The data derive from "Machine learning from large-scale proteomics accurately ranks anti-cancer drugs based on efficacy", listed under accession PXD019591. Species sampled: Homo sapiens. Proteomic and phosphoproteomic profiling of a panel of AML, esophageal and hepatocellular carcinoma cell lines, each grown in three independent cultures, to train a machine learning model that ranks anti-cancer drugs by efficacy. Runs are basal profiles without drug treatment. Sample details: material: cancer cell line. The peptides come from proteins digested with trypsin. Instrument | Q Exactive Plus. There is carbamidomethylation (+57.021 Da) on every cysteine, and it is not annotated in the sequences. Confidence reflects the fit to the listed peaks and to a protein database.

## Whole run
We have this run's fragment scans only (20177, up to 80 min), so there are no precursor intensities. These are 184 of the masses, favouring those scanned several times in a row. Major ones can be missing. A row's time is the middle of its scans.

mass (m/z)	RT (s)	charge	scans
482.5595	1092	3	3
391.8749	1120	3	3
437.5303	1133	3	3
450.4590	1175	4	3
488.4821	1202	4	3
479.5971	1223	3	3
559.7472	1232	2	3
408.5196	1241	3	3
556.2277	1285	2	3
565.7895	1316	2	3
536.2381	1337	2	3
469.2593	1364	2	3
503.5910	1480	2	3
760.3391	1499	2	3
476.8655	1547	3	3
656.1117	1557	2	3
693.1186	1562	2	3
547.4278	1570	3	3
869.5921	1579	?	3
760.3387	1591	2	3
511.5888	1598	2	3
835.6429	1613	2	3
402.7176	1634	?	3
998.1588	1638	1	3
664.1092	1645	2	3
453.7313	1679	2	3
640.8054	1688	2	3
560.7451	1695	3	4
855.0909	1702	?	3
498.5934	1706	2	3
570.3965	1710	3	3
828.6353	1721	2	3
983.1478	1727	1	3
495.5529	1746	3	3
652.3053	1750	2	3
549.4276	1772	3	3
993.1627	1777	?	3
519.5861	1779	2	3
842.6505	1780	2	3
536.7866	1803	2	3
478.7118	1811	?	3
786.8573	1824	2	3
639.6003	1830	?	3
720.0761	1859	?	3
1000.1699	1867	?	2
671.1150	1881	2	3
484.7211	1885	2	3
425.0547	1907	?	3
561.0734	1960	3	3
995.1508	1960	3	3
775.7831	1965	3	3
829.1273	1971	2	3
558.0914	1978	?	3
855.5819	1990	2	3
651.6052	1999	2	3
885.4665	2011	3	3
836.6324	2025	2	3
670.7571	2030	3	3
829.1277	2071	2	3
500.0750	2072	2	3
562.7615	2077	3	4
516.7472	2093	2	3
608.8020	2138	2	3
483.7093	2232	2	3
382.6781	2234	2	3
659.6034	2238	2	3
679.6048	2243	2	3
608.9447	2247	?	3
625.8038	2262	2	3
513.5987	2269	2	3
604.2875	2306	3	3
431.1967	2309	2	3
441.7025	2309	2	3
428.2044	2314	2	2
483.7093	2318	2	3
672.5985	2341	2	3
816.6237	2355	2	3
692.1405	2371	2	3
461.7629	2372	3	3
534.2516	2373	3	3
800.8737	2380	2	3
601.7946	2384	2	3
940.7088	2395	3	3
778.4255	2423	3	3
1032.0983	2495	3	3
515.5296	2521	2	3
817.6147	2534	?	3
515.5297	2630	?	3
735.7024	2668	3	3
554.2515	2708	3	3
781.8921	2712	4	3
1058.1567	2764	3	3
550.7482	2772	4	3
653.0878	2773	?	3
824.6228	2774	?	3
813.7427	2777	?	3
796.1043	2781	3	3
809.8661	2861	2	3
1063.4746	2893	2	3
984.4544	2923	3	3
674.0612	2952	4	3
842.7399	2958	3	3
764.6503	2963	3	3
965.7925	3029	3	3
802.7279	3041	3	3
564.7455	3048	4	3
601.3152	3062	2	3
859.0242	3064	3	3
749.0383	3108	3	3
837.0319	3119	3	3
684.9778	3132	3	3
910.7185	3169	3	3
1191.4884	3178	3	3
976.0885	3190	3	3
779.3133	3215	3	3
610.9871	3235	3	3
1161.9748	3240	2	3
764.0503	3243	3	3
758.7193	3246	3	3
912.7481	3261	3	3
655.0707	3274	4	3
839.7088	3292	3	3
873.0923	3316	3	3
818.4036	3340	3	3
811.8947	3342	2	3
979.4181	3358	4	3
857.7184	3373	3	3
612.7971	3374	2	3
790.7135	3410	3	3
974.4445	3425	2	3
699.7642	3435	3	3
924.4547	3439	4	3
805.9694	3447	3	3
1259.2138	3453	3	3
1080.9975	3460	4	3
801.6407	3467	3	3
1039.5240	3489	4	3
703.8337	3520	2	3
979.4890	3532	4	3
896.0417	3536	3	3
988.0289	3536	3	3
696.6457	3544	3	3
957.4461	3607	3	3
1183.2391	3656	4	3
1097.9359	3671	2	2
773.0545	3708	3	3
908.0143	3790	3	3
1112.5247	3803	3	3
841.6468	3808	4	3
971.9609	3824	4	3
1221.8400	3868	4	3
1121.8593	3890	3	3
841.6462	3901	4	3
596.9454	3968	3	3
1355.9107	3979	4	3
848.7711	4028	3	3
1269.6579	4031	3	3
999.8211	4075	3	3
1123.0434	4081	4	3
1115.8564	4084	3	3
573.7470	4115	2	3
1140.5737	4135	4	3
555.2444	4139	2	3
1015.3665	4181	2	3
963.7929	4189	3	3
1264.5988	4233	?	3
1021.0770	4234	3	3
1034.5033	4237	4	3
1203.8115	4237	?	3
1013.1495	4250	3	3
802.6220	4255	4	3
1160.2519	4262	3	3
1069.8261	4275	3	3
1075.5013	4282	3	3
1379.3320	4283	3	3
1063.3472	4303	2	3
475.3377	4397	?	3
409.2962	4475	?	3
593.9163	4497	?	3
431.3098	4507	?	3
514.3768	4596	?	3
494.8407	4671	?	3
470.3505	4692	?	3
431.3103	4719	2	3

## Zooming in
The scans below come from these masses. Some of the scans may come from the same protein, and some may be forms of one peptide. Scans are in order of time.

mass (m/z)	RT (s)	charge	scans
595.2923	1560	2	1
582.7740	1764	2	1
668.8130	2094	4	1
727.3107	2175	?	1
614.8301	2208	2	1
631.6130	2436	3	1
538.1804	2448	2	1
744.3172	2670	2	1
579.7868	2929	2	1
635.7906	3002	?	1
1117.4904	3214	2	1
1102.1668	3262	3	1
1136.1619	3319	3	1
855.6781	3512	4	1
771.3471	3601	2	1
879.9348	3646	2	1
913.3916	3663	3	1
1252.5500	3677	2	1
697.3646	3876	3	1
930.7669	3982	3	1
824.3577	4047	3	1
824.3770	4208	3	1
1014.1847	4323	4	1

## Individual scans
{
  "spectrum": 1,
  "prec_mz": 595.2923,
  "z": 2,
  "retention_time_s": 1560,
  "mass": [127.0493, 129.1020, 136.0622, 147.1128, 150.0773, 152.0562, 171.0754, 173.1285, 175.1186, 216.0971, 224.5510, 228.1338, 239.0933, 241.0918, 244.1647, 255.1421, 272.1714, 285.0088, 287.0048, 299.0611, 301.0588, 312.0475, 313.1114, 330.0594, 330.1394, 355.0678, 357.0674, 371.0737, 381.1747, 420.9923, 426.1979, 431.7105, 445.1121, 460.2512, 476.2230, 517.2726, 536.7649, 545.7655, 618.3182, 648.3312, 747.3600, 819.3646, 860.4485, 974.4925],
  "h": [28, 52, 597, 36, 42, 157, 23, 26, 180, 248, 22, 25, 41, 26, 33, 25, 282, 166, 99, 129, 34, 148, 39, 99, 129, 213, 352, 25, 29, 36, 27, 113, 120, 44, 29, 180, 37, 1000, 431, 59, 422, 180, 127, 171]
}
Fragment assignments: 175.1186 y1+, 216.0971 b2+, 313.1114 b3-NH3+, 330.1394 b3+, 426.1979 b4-NH3+, 460.2512 y4+, 517.2726 y5+, 618.3182 y6+, 747.3600 y7+, 860.4485 y8+, 974.4925 y9+
Candidate: TNNLETGPSTR
P(correct): 0.99

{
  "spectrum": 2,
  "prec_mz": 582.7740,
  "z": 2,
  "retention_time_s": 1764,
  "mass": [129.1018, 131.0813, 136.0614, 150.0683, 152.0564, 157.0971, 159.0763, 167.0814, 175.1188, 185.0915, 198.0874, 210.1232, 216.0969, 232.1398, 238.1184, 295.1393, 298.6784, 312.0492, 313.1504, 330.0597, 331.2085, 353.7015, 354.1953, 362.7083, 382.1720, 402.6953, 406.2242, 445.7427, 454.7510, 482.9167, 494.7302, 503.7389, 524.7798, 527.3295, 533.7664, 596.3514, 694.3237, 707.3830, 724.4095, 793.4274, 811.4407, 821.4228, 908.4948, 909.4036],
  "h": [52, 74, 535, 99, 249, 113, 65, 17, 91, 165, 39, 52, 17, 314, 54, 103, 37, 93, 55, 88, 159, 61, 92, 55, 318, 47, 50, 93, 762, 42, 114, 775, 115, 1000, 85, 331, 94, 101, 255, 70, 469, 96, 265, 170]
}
Fragment assignments: 129.1018 VG-CO internal, 131.0813 a2+, 157.0971 VG internal, 159.0763 b2+, 167.0814 PS-H2O internal, 175.1188 y1+, 185.0915 PS internal, 198.0874 SQ-H2O internal, 216.0969 SQ internal, 232.1398 y2+, 238.1184 b3-H2O+, 295.1393 PSQ-H2O internal, 298.6784 y6-H3PO4++, 313.1504 PSQ internal, 331.2085 y3+, 362.7083 y7-H3PO4++, 402.6953 y7-H2O++, 406.2242 y8-H3PO4++, 454.7510 y9-H3PO4++, 494.7302 y9-H2O++, 503.7389 y9++, 527.3295 y5+, 596.3514 y6-H3PO4+, 694.3237 y6+, 724.4095 y7-H3PO4+, 811.4407 y8-H3PO4+, 908.4948 y9-H3PO4+
Candidate: GTPSQS(+79.97)PVVGR
P(correct): 0.99

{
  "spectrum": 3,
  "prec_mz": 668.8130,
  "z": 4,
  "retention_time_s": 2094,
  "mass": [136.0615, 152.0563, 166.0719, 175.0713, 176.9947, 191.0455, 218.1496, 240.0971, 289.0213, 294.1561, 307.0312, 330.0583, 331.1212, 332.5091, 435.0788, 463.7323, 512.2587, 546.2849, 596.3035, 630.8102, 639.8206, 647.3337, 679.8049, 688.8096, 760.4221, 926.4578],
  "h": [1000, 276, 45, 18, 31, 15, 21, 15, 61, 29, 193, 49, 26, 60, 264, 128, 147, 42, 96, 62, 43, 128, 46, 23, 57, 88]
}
Fragment assignments: 218.1496 y2+, 294.1561 b3+, 463.7323 b10-H3PO4++, 512.2587 b11-H3PO4++, 546.2849 y5+, 596.3035 b13-H3PO4++, 639.8206 b14-H3PO4++, 647.3337 y6+, 679.8049 b14-H2O++, 688.8096 b14++, 760.4221 y7+, 926.4578 b10-H3PO4+
Candidate: GVHIHQAGGS(+79.97)PPASSTSSSSLTNDVAK
P(correct): 0.90

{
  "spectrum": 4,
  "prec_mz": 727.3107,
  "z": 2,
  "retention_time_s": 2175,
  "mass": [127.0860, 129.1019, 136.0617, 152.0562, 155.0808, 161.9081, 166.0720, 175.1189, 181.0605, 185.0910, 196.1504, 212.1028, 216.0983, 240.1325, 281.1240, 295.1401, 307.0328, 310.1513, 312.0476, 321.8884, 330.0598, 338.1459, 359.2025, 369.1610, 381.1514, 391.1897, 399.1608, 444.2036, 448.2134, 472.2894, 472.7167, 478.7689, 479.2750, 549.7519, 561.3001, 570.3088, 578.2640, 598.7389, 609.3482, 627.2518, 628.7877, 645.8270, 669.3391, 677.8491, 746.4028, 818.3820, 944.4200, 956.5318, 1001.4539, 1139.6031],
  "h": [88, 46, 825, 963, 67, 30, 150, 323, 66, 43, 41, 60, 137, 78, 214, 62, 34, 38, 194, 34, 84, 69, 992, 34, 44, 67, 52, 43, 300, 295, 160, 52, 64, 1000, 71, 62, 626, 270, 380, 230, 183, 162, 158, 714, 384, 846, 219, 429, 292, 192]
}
Fragment assignments: 175.1189 y1+, 212.1028 GPG internal, 240.1325 b3-H2O+, 391.1897 y3+, 444.2036 y8-H3PO4++, 448.2134 y4+, 472.7167 y9-H3PO4++, 549.7519 y11-H3PO4++, 561.3001 y5+, 578.2640 y12-H3PO4++, 598.7389 y11++, 627.2518 y12++, 628.7877 y13-H3PO4++, 818.3820 y7+, 944.4200 y9-H3PO4+, 1001.4539 y10-H3PO4+
Candidate: VTGPGGS(+79.97)PCLGSER
P(correct): 0.99

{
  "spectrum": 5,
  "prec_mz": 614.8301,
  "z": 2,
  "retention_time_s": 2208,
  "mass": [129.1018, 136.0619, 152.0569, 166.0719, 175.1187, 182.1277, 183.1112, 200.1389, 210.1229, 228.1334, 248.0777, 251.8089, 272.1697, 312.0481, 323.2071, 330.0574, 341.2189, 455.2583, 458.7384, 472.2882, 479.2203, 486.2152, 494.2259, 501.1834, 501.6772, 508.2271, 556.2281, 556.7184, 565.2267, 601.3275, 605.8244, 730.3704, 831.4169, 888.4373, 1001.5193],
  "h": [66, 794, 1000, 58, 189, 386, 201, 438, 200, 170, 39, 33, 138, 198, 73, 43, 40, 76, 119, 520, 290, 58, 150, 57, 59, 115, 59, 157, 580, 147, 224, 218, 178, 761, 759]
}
Fragment assignments: no assignments
Candidate: no reliable match

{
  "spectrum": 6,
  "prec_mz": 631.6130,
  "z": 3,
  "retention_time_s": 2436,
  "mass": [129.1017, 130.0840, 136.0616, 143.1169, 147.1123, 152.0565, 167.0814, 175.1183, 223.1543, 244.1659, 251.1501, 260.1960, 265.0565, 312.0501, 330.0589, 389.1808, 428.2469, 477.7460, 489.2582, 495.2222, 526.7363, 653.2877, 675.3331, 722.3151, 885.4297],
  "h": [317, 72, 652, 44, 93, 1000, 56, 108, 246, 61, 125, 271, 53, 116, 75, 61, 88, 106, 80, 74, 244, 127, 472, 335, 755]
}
Fragment assignments: 129.1017 y1-H2O+, 130.0840 y1-NH3+, 147.1123 y1+, 223.1543 a2+, 251.1501 b2+, 260.1960 y2+, 477.7460 y9-H3PO4++, 489.2582 y4+, 495.2222 b4+, 526.7363 y9++, 653.2877 b6+, 675.3331 y6+, 722.3151 b7-H2O+
Candidate: HIEDTGSTPS(+79.97)IGENDLK
P(correct): 0.85
Other possibilities: HIEDTGST(+79.97)PSIGENDLK 0.10

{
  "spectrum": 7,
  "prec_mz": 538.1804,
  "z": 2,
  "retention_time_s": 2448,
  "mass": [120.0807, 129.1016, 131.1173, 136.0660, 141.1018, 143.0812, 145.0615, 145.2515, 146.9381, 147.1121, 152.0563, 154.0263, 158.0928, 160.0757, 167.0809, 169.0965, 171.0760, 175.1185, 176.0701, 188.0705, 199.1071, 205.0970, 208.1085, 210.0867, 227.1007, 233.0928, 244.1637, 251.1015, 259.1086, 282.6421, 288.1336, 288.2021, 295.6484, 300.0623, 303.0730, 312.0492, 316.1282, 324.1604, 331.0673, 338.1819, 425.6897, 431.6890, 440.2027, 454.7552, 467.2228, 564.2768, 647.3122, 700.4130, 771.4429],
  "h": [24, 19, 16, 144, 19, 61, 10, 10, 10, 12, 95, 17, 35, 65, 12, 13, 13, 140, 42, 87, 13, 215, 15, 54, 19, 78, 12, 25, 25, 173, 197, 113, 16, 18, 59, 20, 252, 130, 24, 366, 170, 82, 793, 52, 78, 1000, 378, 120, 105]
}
Fragment assignments: 158.0928 y1-NH3+, 175.1185 y1+, 199.1071 PE-CO internal, 227.1007 PE internal, 233.0928 b2-H3PO4+, 282.6421 y4++, 303.0730 a2+, 324.1604 y5-H3PO4++, 331.0673 b2+, 338.1819 y2+, 467.2228 y3+, 564.2768 y4+, 647.3122 y5-H3PO4+
Candidate: S(+79.97)YT(+79.97)PEYR
P(correct): 0.98

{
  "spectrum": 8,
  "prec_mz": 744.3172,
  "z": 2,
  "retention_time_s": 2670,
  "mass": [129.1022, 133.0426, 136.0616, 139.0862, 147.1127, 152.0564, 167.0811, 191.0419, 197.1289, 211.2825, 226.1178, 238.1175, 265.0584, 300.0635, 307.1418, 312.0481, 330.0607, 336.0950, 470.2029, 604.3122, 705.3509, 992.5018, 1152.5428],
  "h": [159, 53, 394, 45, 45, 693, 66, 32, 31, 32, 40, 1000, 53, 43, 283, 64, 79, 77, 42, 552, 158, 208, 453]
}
Fragment assignments: 129.1022 y1-H2O+, 133.0426 imm(C(cam)), 147.1127 y1+, 167.0811 b2-H3PO4+, 238.1175 b3-H3PO4+, 265.0584 b2+, 307.1418 y2+, 336.0950 b3+, 604.3122 y5+, 705.3509 y6+, 992.5018 y9+, 1152.5428 y10+
Candidate: S(+79.97)PACSSLTPSLCK
P(correct): 0.99

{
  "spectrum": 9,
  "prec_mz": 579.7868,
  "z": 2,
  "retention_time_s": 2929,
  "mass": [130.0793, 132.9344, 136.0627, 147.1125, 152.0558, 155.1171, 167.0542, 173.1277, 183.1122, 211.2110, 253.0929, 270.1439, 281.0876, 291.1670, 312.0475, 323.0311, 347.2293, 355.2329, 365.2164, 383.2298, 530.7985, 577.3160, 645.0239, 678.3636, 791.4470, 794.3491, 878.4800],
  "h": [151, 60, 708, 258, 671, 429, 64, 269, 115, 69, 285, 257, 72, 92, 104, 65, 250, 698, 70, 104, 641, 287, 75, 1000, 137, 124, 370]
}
Fragment assignments: 147.1125 y1+, 183.1122 b2-H3PO4+, 253.0929 a2+, 270.1439 b3-H3PO4+, 281.0876 b2+, 347.2293 y3+, 383.2298 b4-H3PO4+, 530.7985 prec-H3PO4++, 577.3160 y5+, 678.3636 y6+, 791.4470 y7+, 878.4800 y8+
Candidate: S(+79.97)ISITTESLK
P(correct): 0.99

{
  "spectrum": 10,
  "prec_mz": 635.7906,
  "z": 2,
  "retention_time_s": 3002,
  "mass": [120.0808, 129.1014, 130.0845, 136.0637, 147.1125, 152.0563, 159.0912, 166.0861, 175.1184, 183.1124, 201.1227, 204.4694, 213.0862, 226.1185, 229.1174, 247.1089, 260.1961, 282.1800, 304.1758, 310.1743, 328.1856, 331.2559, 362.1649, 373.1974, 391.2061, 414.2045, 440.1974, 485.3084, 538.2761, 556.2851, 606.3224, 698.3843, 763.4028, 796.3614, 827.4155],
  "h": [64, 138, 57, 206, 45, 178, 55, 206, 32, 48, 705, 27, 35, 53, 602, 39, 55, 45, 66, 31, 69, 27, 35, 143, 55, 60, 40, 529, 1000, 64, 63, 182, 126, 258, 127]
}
Fragment assignments: 129.1014 y1-H2O+, 130.0845 y1-NH3+, 147.1125 y1+, 201.1227 a2+, 226.1185 PQ internal, 229.1174 b2+, 247.1089 VM(+15.99) internal, 260.1961 y2+, 310.1743 b3-H2O+, 328.1856 b3+, 485.3084 y4+, 698.3843 y7-H3PO4+, 796.3614 y7+
Candidate: DLVM(+15.99)GSS(+79.97)PQLK
P(correct): 0.75
Other possibilities: DLVM(+15.99)GS(+79.97)SPQLK 0.20

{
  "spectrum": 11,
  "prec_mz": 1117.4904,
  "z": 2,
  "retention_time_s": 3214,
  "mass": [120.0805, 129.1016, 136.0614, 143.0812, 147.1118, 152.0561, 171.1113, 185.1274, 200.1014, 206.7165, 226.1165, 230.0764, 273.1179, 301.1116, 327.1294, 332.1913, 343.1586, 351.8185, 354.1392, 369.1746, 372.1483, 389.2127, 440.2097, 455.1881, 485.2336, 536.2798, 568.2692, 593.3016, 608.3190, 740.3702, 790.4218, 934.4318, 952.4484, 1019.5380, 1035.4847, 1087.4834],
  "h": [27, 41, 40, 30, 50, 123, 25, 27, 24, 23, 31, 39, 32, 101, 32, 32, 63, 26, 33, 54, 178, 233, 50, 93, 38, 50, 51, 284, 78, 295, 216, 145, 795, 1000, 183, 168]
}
Fragment assignments: 120.0805 imm(F), 129.1016 y1-H2O+, 143.0812 AA internal, 147.1118 y1+, 171.1113 b2+, 230.0764 GGD internal, 301.1116 GGDA internal, 332.1913 y3+, 343.1586 b4+, 389.2127 y4+, 485.2336 b6+, 536.2798 y5+, 568.2692 b7-H2O+, 593.3016 y6+, 740.3702 y7+, 934.4318 y9-H2O+, 952.4484 y9+, 1035.4847 y10-H3PO4+
Candidate: IGGDAATTVNNST(+79.97)PDFGFGGQK
P(correct): 0.80
Other possibilities: IGGDAATTVNNS(+79.97)TPDFGFGGQK 0.10; IGGDAATT(+79.97)VNNSTPDFGFGGQK 0.05

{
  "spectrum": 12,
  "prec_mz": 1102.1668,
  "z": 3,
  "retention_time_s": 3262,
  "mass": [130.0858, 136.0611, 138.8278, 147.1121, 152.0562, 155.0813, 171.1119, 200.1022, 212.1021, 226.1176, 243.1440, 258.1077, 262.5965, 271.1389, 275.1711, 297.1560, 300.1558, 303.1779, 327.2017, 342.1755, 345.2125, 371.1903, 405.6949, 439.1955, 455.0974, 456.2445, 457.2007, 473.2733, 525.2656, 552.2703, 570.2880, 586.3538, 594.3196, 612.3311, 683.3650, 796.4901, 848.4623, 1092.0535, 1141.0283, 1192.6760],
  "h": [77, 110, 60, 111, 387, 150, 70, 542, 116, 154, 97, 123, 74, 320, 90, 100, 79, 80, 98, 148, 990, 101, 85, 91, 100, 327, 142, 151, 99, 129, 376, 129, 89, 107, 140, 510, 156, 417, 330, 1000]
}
Fragment assignments: 130.0858 y1-NH3+, 147.1121 y1+, 155.0813 PG internal, 200.1022 b3+, 212.1021 PGG internal, 226.1176 QP internal, 243.1440 a4+, 258.1077 AAD internal, 271.1389 b4+, 300.1558 ADL internal, 327.2017 y3-H2O+, 342.1755 b5+, 345.2125 y3+, 371.1903 AADL internal, 439.1955 b6-H2O+, 456.2445 y4-NH3+, 457.2007 b6+, 473.2733 y4+, 552.2703 b7-H2O+, 570.2880 b7+, 586.3538 y5+, 683.3650 b8+, 796.4901 y7+, 1141.0283 y22++
Candidate: GAAAADLLSSS(+79.97)PESQHGGTQS(+79.97)PGGGQPLLQPTK
P(correct): 0.55
Other possibilities: GAAAADLLS(+79.97)SSPESQHGGTQS(+79.97)PGGGQPLLQPTK 0.10; GAAAADLLSS(+79.97)SPESQHGGTQS(+79.97)PGGGQPLLQPTK 0.10; GAAAADLLSSS(+79.97)PESQHGGT(+79.97)QSPGGGQPLLQPTK 0.05

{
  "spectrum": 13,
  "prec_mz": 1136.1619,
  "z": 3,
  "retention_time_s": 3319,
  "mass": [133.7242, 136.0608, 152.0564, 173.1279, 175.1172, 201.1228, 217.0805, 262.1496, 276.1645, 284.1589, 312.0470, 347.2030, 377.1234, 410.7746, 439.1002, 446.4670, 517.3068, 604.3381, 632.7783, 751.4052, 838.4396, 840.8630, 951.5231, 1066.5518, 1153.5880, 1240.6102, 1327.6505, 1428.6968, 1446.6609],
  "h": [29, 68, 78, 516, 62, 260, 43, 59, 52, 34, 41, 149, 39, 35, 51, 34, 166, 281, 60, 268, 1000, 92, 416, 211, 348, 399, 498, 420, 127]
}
Fragment assignments: 173.1279 a2+, 175.1172 y1+, 201.1228 b2+, 217.0805 TD internal, 276.1645 y2+, 284.1589 b3-H2O+, 347.2030 y3+, 517.3068 y5+, 604.3381 y6+, 751.4052 y7+, 838.4396 y8+, 840.8630 b16-H3PO4++, 951.5231 y9+, 1066.5518 y10+, 1153.5880 y11+, 1240.6102 y12+, 1327.6505 y13+, 1428.6968 y14+, 1446.6609 y28-H3PO4++
Candidate: SLTDPS(+79.97)QESHTEAISDAETSSSDISFSGIATR
P(correct): 0.30
Other possibilities: SLTDPSQESHTEAIS(+79.97)DAETSSSDISFSGIATR 0.25; SLTDPSQES(+79.97)HTEAISDAETSSSDISFSGIATR 0.25; SLTDPSQESHT(+79.97)EAISDAETSSSDISFSGIATR 0.15

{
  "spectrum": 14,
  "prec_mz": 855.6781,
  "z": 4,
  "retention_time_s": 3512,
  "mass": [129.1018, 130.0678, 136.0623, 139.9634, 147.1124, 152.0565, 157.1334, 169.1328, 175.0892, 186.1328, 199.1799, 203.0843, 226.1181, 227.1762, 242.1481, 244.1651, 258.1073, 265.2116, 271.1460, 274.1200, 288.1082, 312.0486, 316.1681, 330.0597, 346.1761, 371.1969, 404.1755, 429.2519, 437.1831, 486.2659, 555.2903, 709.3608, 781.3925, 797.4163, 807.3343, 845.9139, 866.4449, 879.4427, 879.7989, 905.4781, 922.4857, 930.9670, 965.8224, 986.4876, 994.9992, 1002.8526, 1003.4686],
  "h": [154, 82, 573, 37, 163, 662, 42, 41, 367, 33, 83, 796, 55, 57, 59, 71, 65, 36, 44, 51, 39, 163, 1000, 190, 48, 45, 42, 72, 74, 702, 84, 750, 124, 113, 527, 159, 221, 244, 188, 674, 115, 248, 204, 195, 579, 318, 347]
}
Fragment assignments: 129.1018 y1-H2O+, 147.1124 y1+, 175.0892 a2+, 199.1799 LL-CO internal, 203.0843 b2+, 226.1181 PQ internal, 227.1762 LL internal, 242.1481 LQ internal, 258.1073 QE internal, 316.1681 b3+, 404.1755 y8++, 429.2519 b4+, 486.2659 y5+, 555.2903 y6-H3PO4+, 709.3608 y8-H3PO4+, 807.3343 y8+, 905.4781 y10-H3PO4+
Candidate: MALLQEFASRPLGAAPQAEHQGLPVPGS(+79.97)PGGQK
P(correct): 0.90

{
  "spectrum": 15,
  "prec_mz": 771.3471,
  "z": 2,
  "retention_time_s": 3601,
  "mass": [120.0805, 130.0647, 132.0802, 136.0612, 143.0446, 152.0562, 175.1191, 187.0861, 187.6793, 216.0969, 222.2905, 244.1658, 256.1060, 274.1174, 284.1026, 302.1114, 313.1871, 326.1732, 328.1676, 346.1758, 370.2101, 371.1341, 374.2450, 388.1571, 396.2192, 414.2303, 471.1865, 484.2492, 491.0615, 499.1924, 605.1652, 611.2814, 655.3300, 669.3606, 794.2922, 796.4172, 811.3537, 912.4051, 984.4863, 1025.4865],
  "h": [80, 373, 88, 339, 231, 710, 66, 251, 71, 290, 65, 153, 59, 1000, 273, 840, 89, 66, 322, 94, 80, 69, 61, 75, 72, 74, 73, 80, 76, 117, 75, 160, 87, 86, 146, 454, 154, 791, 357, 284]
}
Fragment assignments: 216.0969 SQ internal, 244.1658 y2+, 274.1174 a2+, 284.1026 b2-H2O+, 302.1114 b2+, 313.1871 y3-H3PO4+, 371.1341 b3-H2O+, 414.2303 y4-H3PO4+, 499.1924 b4-H2O+, 611.2814 y5+, 811.3537 y7+, 912.4051 y8+, 1025.4865 y9+
Candidate: DWSQITAEVTS(+79.97)PK
P(correct): 0.98

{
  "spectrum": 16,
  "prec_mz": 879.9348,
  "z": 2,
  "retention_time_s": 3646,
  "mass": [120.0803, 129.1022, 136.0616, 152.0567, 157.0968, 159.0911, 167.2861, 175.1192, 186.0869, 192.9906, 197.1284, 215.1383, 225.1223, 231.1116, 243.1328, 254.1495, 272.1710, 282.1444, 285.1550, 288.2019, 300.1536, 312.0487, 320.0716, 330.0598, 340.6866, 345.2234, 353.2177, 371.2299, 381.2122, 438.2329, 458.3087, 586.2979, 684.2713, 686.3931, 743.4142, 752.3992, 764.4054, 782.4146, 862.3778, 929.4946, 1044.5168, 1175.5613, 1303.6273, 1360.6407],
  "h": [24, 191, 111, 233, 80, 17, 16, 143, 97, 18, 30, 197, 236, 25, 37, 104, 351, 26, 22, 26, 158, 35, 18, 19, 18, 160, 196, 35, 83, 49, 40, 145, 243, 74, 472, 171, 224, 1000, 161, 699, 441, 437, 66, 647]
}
Fragment assignments: 129.1022 GV-CO internal, 157.0968 GV internal, 159.0911 imm(W), 175.1192 y1+, 186.0869 GQ internal, 215.1383 a2+, 225.1223 b2-H2O+, 243.1328 b2+, 282.1444 b3-H2O+, 285.1550 VGQ internal, 288.2019 y2+, 300.1536 b3+, 345.2234 y3+, 381.2122 b4-H2O+, 438.2329 b5-H2O+, 458.3087 y4+, 686.3931 y6+, 743.4142 y7+, 929.4946 y8+, 1044.5168 y9+, 1175.5613 y10+, 1303.6273 y11+, 1360.6407 y12+
Candidate: ELGVGQMDWGNNLGLR
P(correct): 0.99

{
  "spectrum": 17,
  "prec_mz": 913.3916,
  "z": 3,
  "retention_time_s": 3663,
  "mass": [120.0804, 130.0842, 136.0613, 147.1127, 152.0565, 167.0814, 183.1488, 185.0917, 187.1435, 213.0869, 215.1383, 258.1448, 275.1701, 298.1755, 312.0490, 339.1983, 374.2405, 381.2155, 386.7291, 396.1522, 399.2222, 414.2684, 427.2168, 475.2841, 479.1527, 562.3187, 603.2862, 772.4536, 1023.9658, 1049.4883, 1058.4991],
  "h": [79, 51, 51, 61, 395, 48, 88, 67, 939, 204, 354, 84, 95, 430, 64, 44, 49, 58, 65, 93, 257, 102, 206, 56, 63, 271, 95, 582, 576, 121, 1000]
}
Fragment assignments: 120.0804 imm(F), 130.0842 y1-NH3+, 147.1127 y1+, 167.0814 PS-H2O internal, 185.0917 PS internal, 187.1435 a2+, 215.1383 b2+, 258.1448 y2-NH3+, 275.1701 y2+, 298.1755 b3-H3PO4+, 374.2405 y3+, 386.7291 y7++, 396.1522 b3+, 399.2222 PIST internal, 427.2168 b4-H3PO4+, 475.2841 y4+, 562.3187 y5+, 772.4536 y7+, 1058.4991 y19-H3PO4++
Candidate: TLT(+79.97)EPSVDFNHSDDFT(+79.97)PISTVQK
P(correct): 0.50
Other possibilities: TLT(+79.97)EPSVDFNHS(+79.97)DDFTPISTVQK 0.15; T(+79.97)LTEPSVDFNHSDDFT(+79.97)PISTVQK 0.10; TLT(+79.97)EPS(+79.97)VDFNHSDDFTPISTVQK 0.05

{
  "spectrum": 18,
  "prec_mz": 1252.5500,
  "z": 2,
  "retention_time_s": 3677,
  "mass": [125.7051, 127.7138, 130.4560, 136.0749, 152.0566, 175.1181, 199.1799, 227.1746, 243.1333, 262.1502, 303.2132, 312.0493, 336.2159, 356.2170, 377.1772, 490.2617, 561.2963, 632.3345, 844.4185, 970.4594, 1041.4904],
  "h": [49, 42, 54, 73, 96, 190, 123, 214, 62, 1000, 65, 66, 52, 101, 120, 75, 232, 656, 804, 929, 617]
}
Fragment assignments: 136.0749 imm(Y), 175.1181 y1+, 199.1799 a2+, 227.1746 b2+, 243.1333 LE internal, 262.1502 y2+, 356.2170 b3+, 377.1772 y3+, 490.2617 y4+, 561.2963 y5+, 632.3345 y6+, 844.4185 y8+, 970.4594 y10-H3PO4+, 1041.4904 y11-H3PO4+
Candidate: ILEYNNENDFLAGS(+79.97)PDAAIDSR
P(correct): 0.99

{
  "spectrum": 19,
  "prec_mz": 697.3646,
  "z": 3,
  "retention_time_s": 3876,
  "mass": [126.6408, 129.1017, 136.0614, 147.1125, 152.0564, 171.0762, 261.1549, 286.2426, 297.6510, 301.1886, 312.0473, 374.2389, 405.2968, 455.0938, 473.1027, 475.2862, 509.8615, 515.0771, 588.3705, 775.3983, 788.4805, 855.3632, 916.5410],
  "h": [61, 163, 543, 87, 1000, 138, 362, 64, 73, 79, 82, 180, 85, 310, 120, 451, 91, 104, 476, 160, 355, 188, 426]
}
Fragment assignments: 129.1017 y1-H2O+, 147.1125 y1+, 261.1549 y2+, 374.2389 y3+, 475.2862 y4+, 588.3705 y5+, 775.3983 b7-H3PO4+, 788.4805 y7+, 855.3632 b7-H2O+, 916.5410 y9+
Candidate: KLS(+79.97)FTESLTSGASLLTLNK
P(correct): 0.45
Other possibilities: KLSFT(+79.97)ESLTSGASLLTLNK 0.25; KLSFTES(+79.97)LTSGASLLTLNK 0.15

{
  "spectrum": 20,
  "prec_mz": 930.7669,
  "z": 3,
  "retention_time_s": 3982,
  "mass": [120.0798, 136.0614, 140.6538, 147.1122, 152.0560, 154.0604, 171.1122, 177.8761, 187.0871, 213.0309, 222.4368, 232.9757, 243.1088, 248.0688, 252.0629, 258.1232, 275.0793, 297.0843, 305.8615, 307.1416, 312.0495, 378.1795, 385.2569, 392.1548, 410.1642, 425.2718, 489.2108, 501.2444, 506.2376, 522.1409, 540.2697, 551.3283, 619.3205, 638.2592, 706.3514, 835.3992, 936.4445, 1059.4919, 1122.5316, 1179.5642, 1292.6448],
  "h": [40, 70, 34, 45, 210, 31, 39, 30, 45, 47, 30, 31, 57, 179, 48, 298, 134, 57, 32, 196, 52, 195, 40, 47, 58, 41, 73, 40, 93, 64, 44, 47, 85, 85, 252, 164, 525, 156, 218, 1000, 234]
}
Fragment assignments: no assignments
Candidate: unassigned

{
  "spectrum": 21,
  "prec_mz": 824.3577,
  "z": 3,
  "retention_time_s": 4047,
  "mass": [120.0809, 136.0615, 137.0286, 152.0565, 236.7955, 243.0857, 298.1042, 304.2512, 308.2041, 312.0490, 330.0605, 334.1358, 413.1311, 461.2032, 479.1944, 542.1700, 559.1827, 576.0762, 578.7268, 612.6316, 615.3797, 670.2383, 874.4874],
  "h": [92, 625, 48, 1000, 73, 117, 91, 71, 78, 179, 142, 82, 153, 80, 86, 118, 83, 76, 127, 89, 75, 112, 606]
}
Fragment assignments: no assignments
Candidate: no confident match

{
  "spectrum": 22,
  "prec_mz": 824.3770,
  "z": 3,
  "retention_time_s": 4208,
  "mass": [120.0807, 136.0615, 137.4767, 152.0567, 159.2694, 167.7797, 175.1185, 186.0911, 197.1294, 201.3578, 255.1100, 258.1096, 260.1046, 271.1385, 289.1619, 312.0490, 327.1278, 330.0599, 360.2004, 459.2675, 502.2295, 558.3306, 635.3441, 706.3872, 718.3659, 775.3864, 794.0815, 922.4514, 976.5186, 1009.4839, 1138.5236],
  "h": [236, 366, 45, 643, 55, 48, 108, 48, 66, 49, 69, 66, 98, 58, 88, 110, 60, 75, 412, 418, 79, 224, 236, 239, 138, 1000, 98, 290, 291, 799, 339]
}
Fragment assignments: 120.0807 imm(F), 175.1185 y1+, 197.1294 PV internal, 258.1096 QE internal, 260.1046 MQ internal, 271.1385 AAAG internal, 289.1619 y2+, 360.2004 y3+, 459.2675 y4+, 558.3306 y5+, 635.3441 b8-H3PO4+, 706.3872 b9-H3PO4+, 718.3659 y6+, 775.3864 y7+, 922.4514 y8+, 976.5186 b13-H3PO4+, 1009.4839 y9+, 1138.5236 y10+
Candidate: GALGS(+79.97)PVAAAGAAMQESFGCVVANR
P(correct): 0.99

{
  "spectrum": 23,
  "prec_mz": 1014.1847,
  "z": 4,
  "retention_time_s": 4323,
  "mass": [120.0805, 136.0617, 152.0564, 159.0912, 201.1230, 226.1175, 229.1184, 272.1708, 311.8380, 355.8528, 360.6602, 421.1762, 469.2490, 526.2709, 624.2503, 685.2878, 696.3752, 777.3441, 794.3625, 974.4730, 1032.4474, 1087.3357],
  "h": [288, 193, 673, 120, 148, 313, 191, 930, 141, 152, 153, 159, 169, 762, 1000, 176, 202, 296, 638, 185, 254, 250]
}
Fragment assignments: 120.0805 imm(F), 159.0912 imm(W), 201.1230 a2+, 226.1175 PQ internal, 229.1184 b2+, 272.1708 y2+, 360.6602 y7-NH3++, 469.2490 y5-H3PO4+, 526.2709 y6-H3PO4+, 624.2503 y6+, 696.3752 y8-H3PO4+, 777.3441 b7+, 794.3625 y8+, 974.4730 y10-H3PO4+
Candidate: DLQSEFGITGDPQPSSFSPSSWCQGASQDYGLGGAS(+79.97)PR
P(correct): 0.60

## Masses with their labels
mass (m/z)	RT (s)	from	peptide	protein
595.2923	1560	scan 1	TNNLETGPSTR	VIL1
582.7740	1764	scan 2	GTPSQS(+79.97)PVVGR	AGFG1
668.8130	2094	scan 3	GVHIHQAGGS(+79.97)PPASSTSSSSLTNDVAK	RPTOR
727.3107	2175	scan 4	VTGPGGS(+79.97)PCLGSER	LIN28B
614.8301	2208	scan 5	unlabelled	-
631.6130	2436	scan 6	HIEDTGSTPS(+79.97)IGENDLK (site uncertain)	RICTOR
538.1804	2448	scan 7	S(+79.97)YT(+79.97)PEYR	TRA2A
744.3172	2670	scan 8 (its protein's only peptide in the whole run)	S(+79.97)PACSSLTPSLCK	SPAG5 (rests on one peptide)
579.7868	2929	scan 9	S(+79.97)ISITTESLK	ACIN1
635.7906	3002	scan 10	DLVM(+15.99)GSS(+79.97)PQLK (site uncertain)	SOWAHC
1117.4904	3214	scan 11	IGGDAATTVNNST(+79.97)PDFGFGGQK (site uncertain)	KHSRP
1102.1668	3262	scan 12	GAAAADLLSSS(+79.97)PESQHGGTQS(+79.97)PGGGQPLLQPTK (uncertain)	PTPN23, if the peptide is right
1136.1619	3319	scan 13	SLTDPS(+79.97)QESHTEAISDAETSSSDISFSGIATR (site uncertain)	DNTTIP2
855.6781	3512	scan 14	MALLQEFASRPLGAAPQAEHQGLPVPGS(+79.97)PGGQK	CEP170B
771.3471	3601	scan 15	DWSQITAEVTS(+79.97)PK	VIL1
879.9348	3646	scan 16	ELGVGQMDWGNNLGLR	TNKS1BP1
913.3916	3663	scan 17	TLT(+79.97)EPSVDFNHSDDFT(+79.97)PISTVQK (only a guess)	RICTOR, if the peptide is right
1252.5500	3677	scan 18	ILEYNNENDFLAGS(+79.97)PDAAIDSR	MEX3A
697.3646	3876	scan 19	KLS(+79.97)FTESLTSGASLLTLNK (site uncertain)	NFKB1
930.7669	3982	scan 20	unlabelled	-
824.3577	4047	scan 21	unlabelled	-
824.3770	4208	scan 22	GALGS(+79.97)PVAAAGAAMQESFGCVVANR	HABP4
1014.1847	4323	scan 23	DLQSEFGITGDPQPSSFSPSSWCQGASQDYGLGGAS(+79.97)PR (uncertain)	TNKS1BP1, if the peptide is right

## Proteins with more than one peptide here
- Scans 1 and 15: 2 peptides of Villin-1 (VIL1, P09327). These scans cover residues 506-516 and 737-749 of its 827 residues.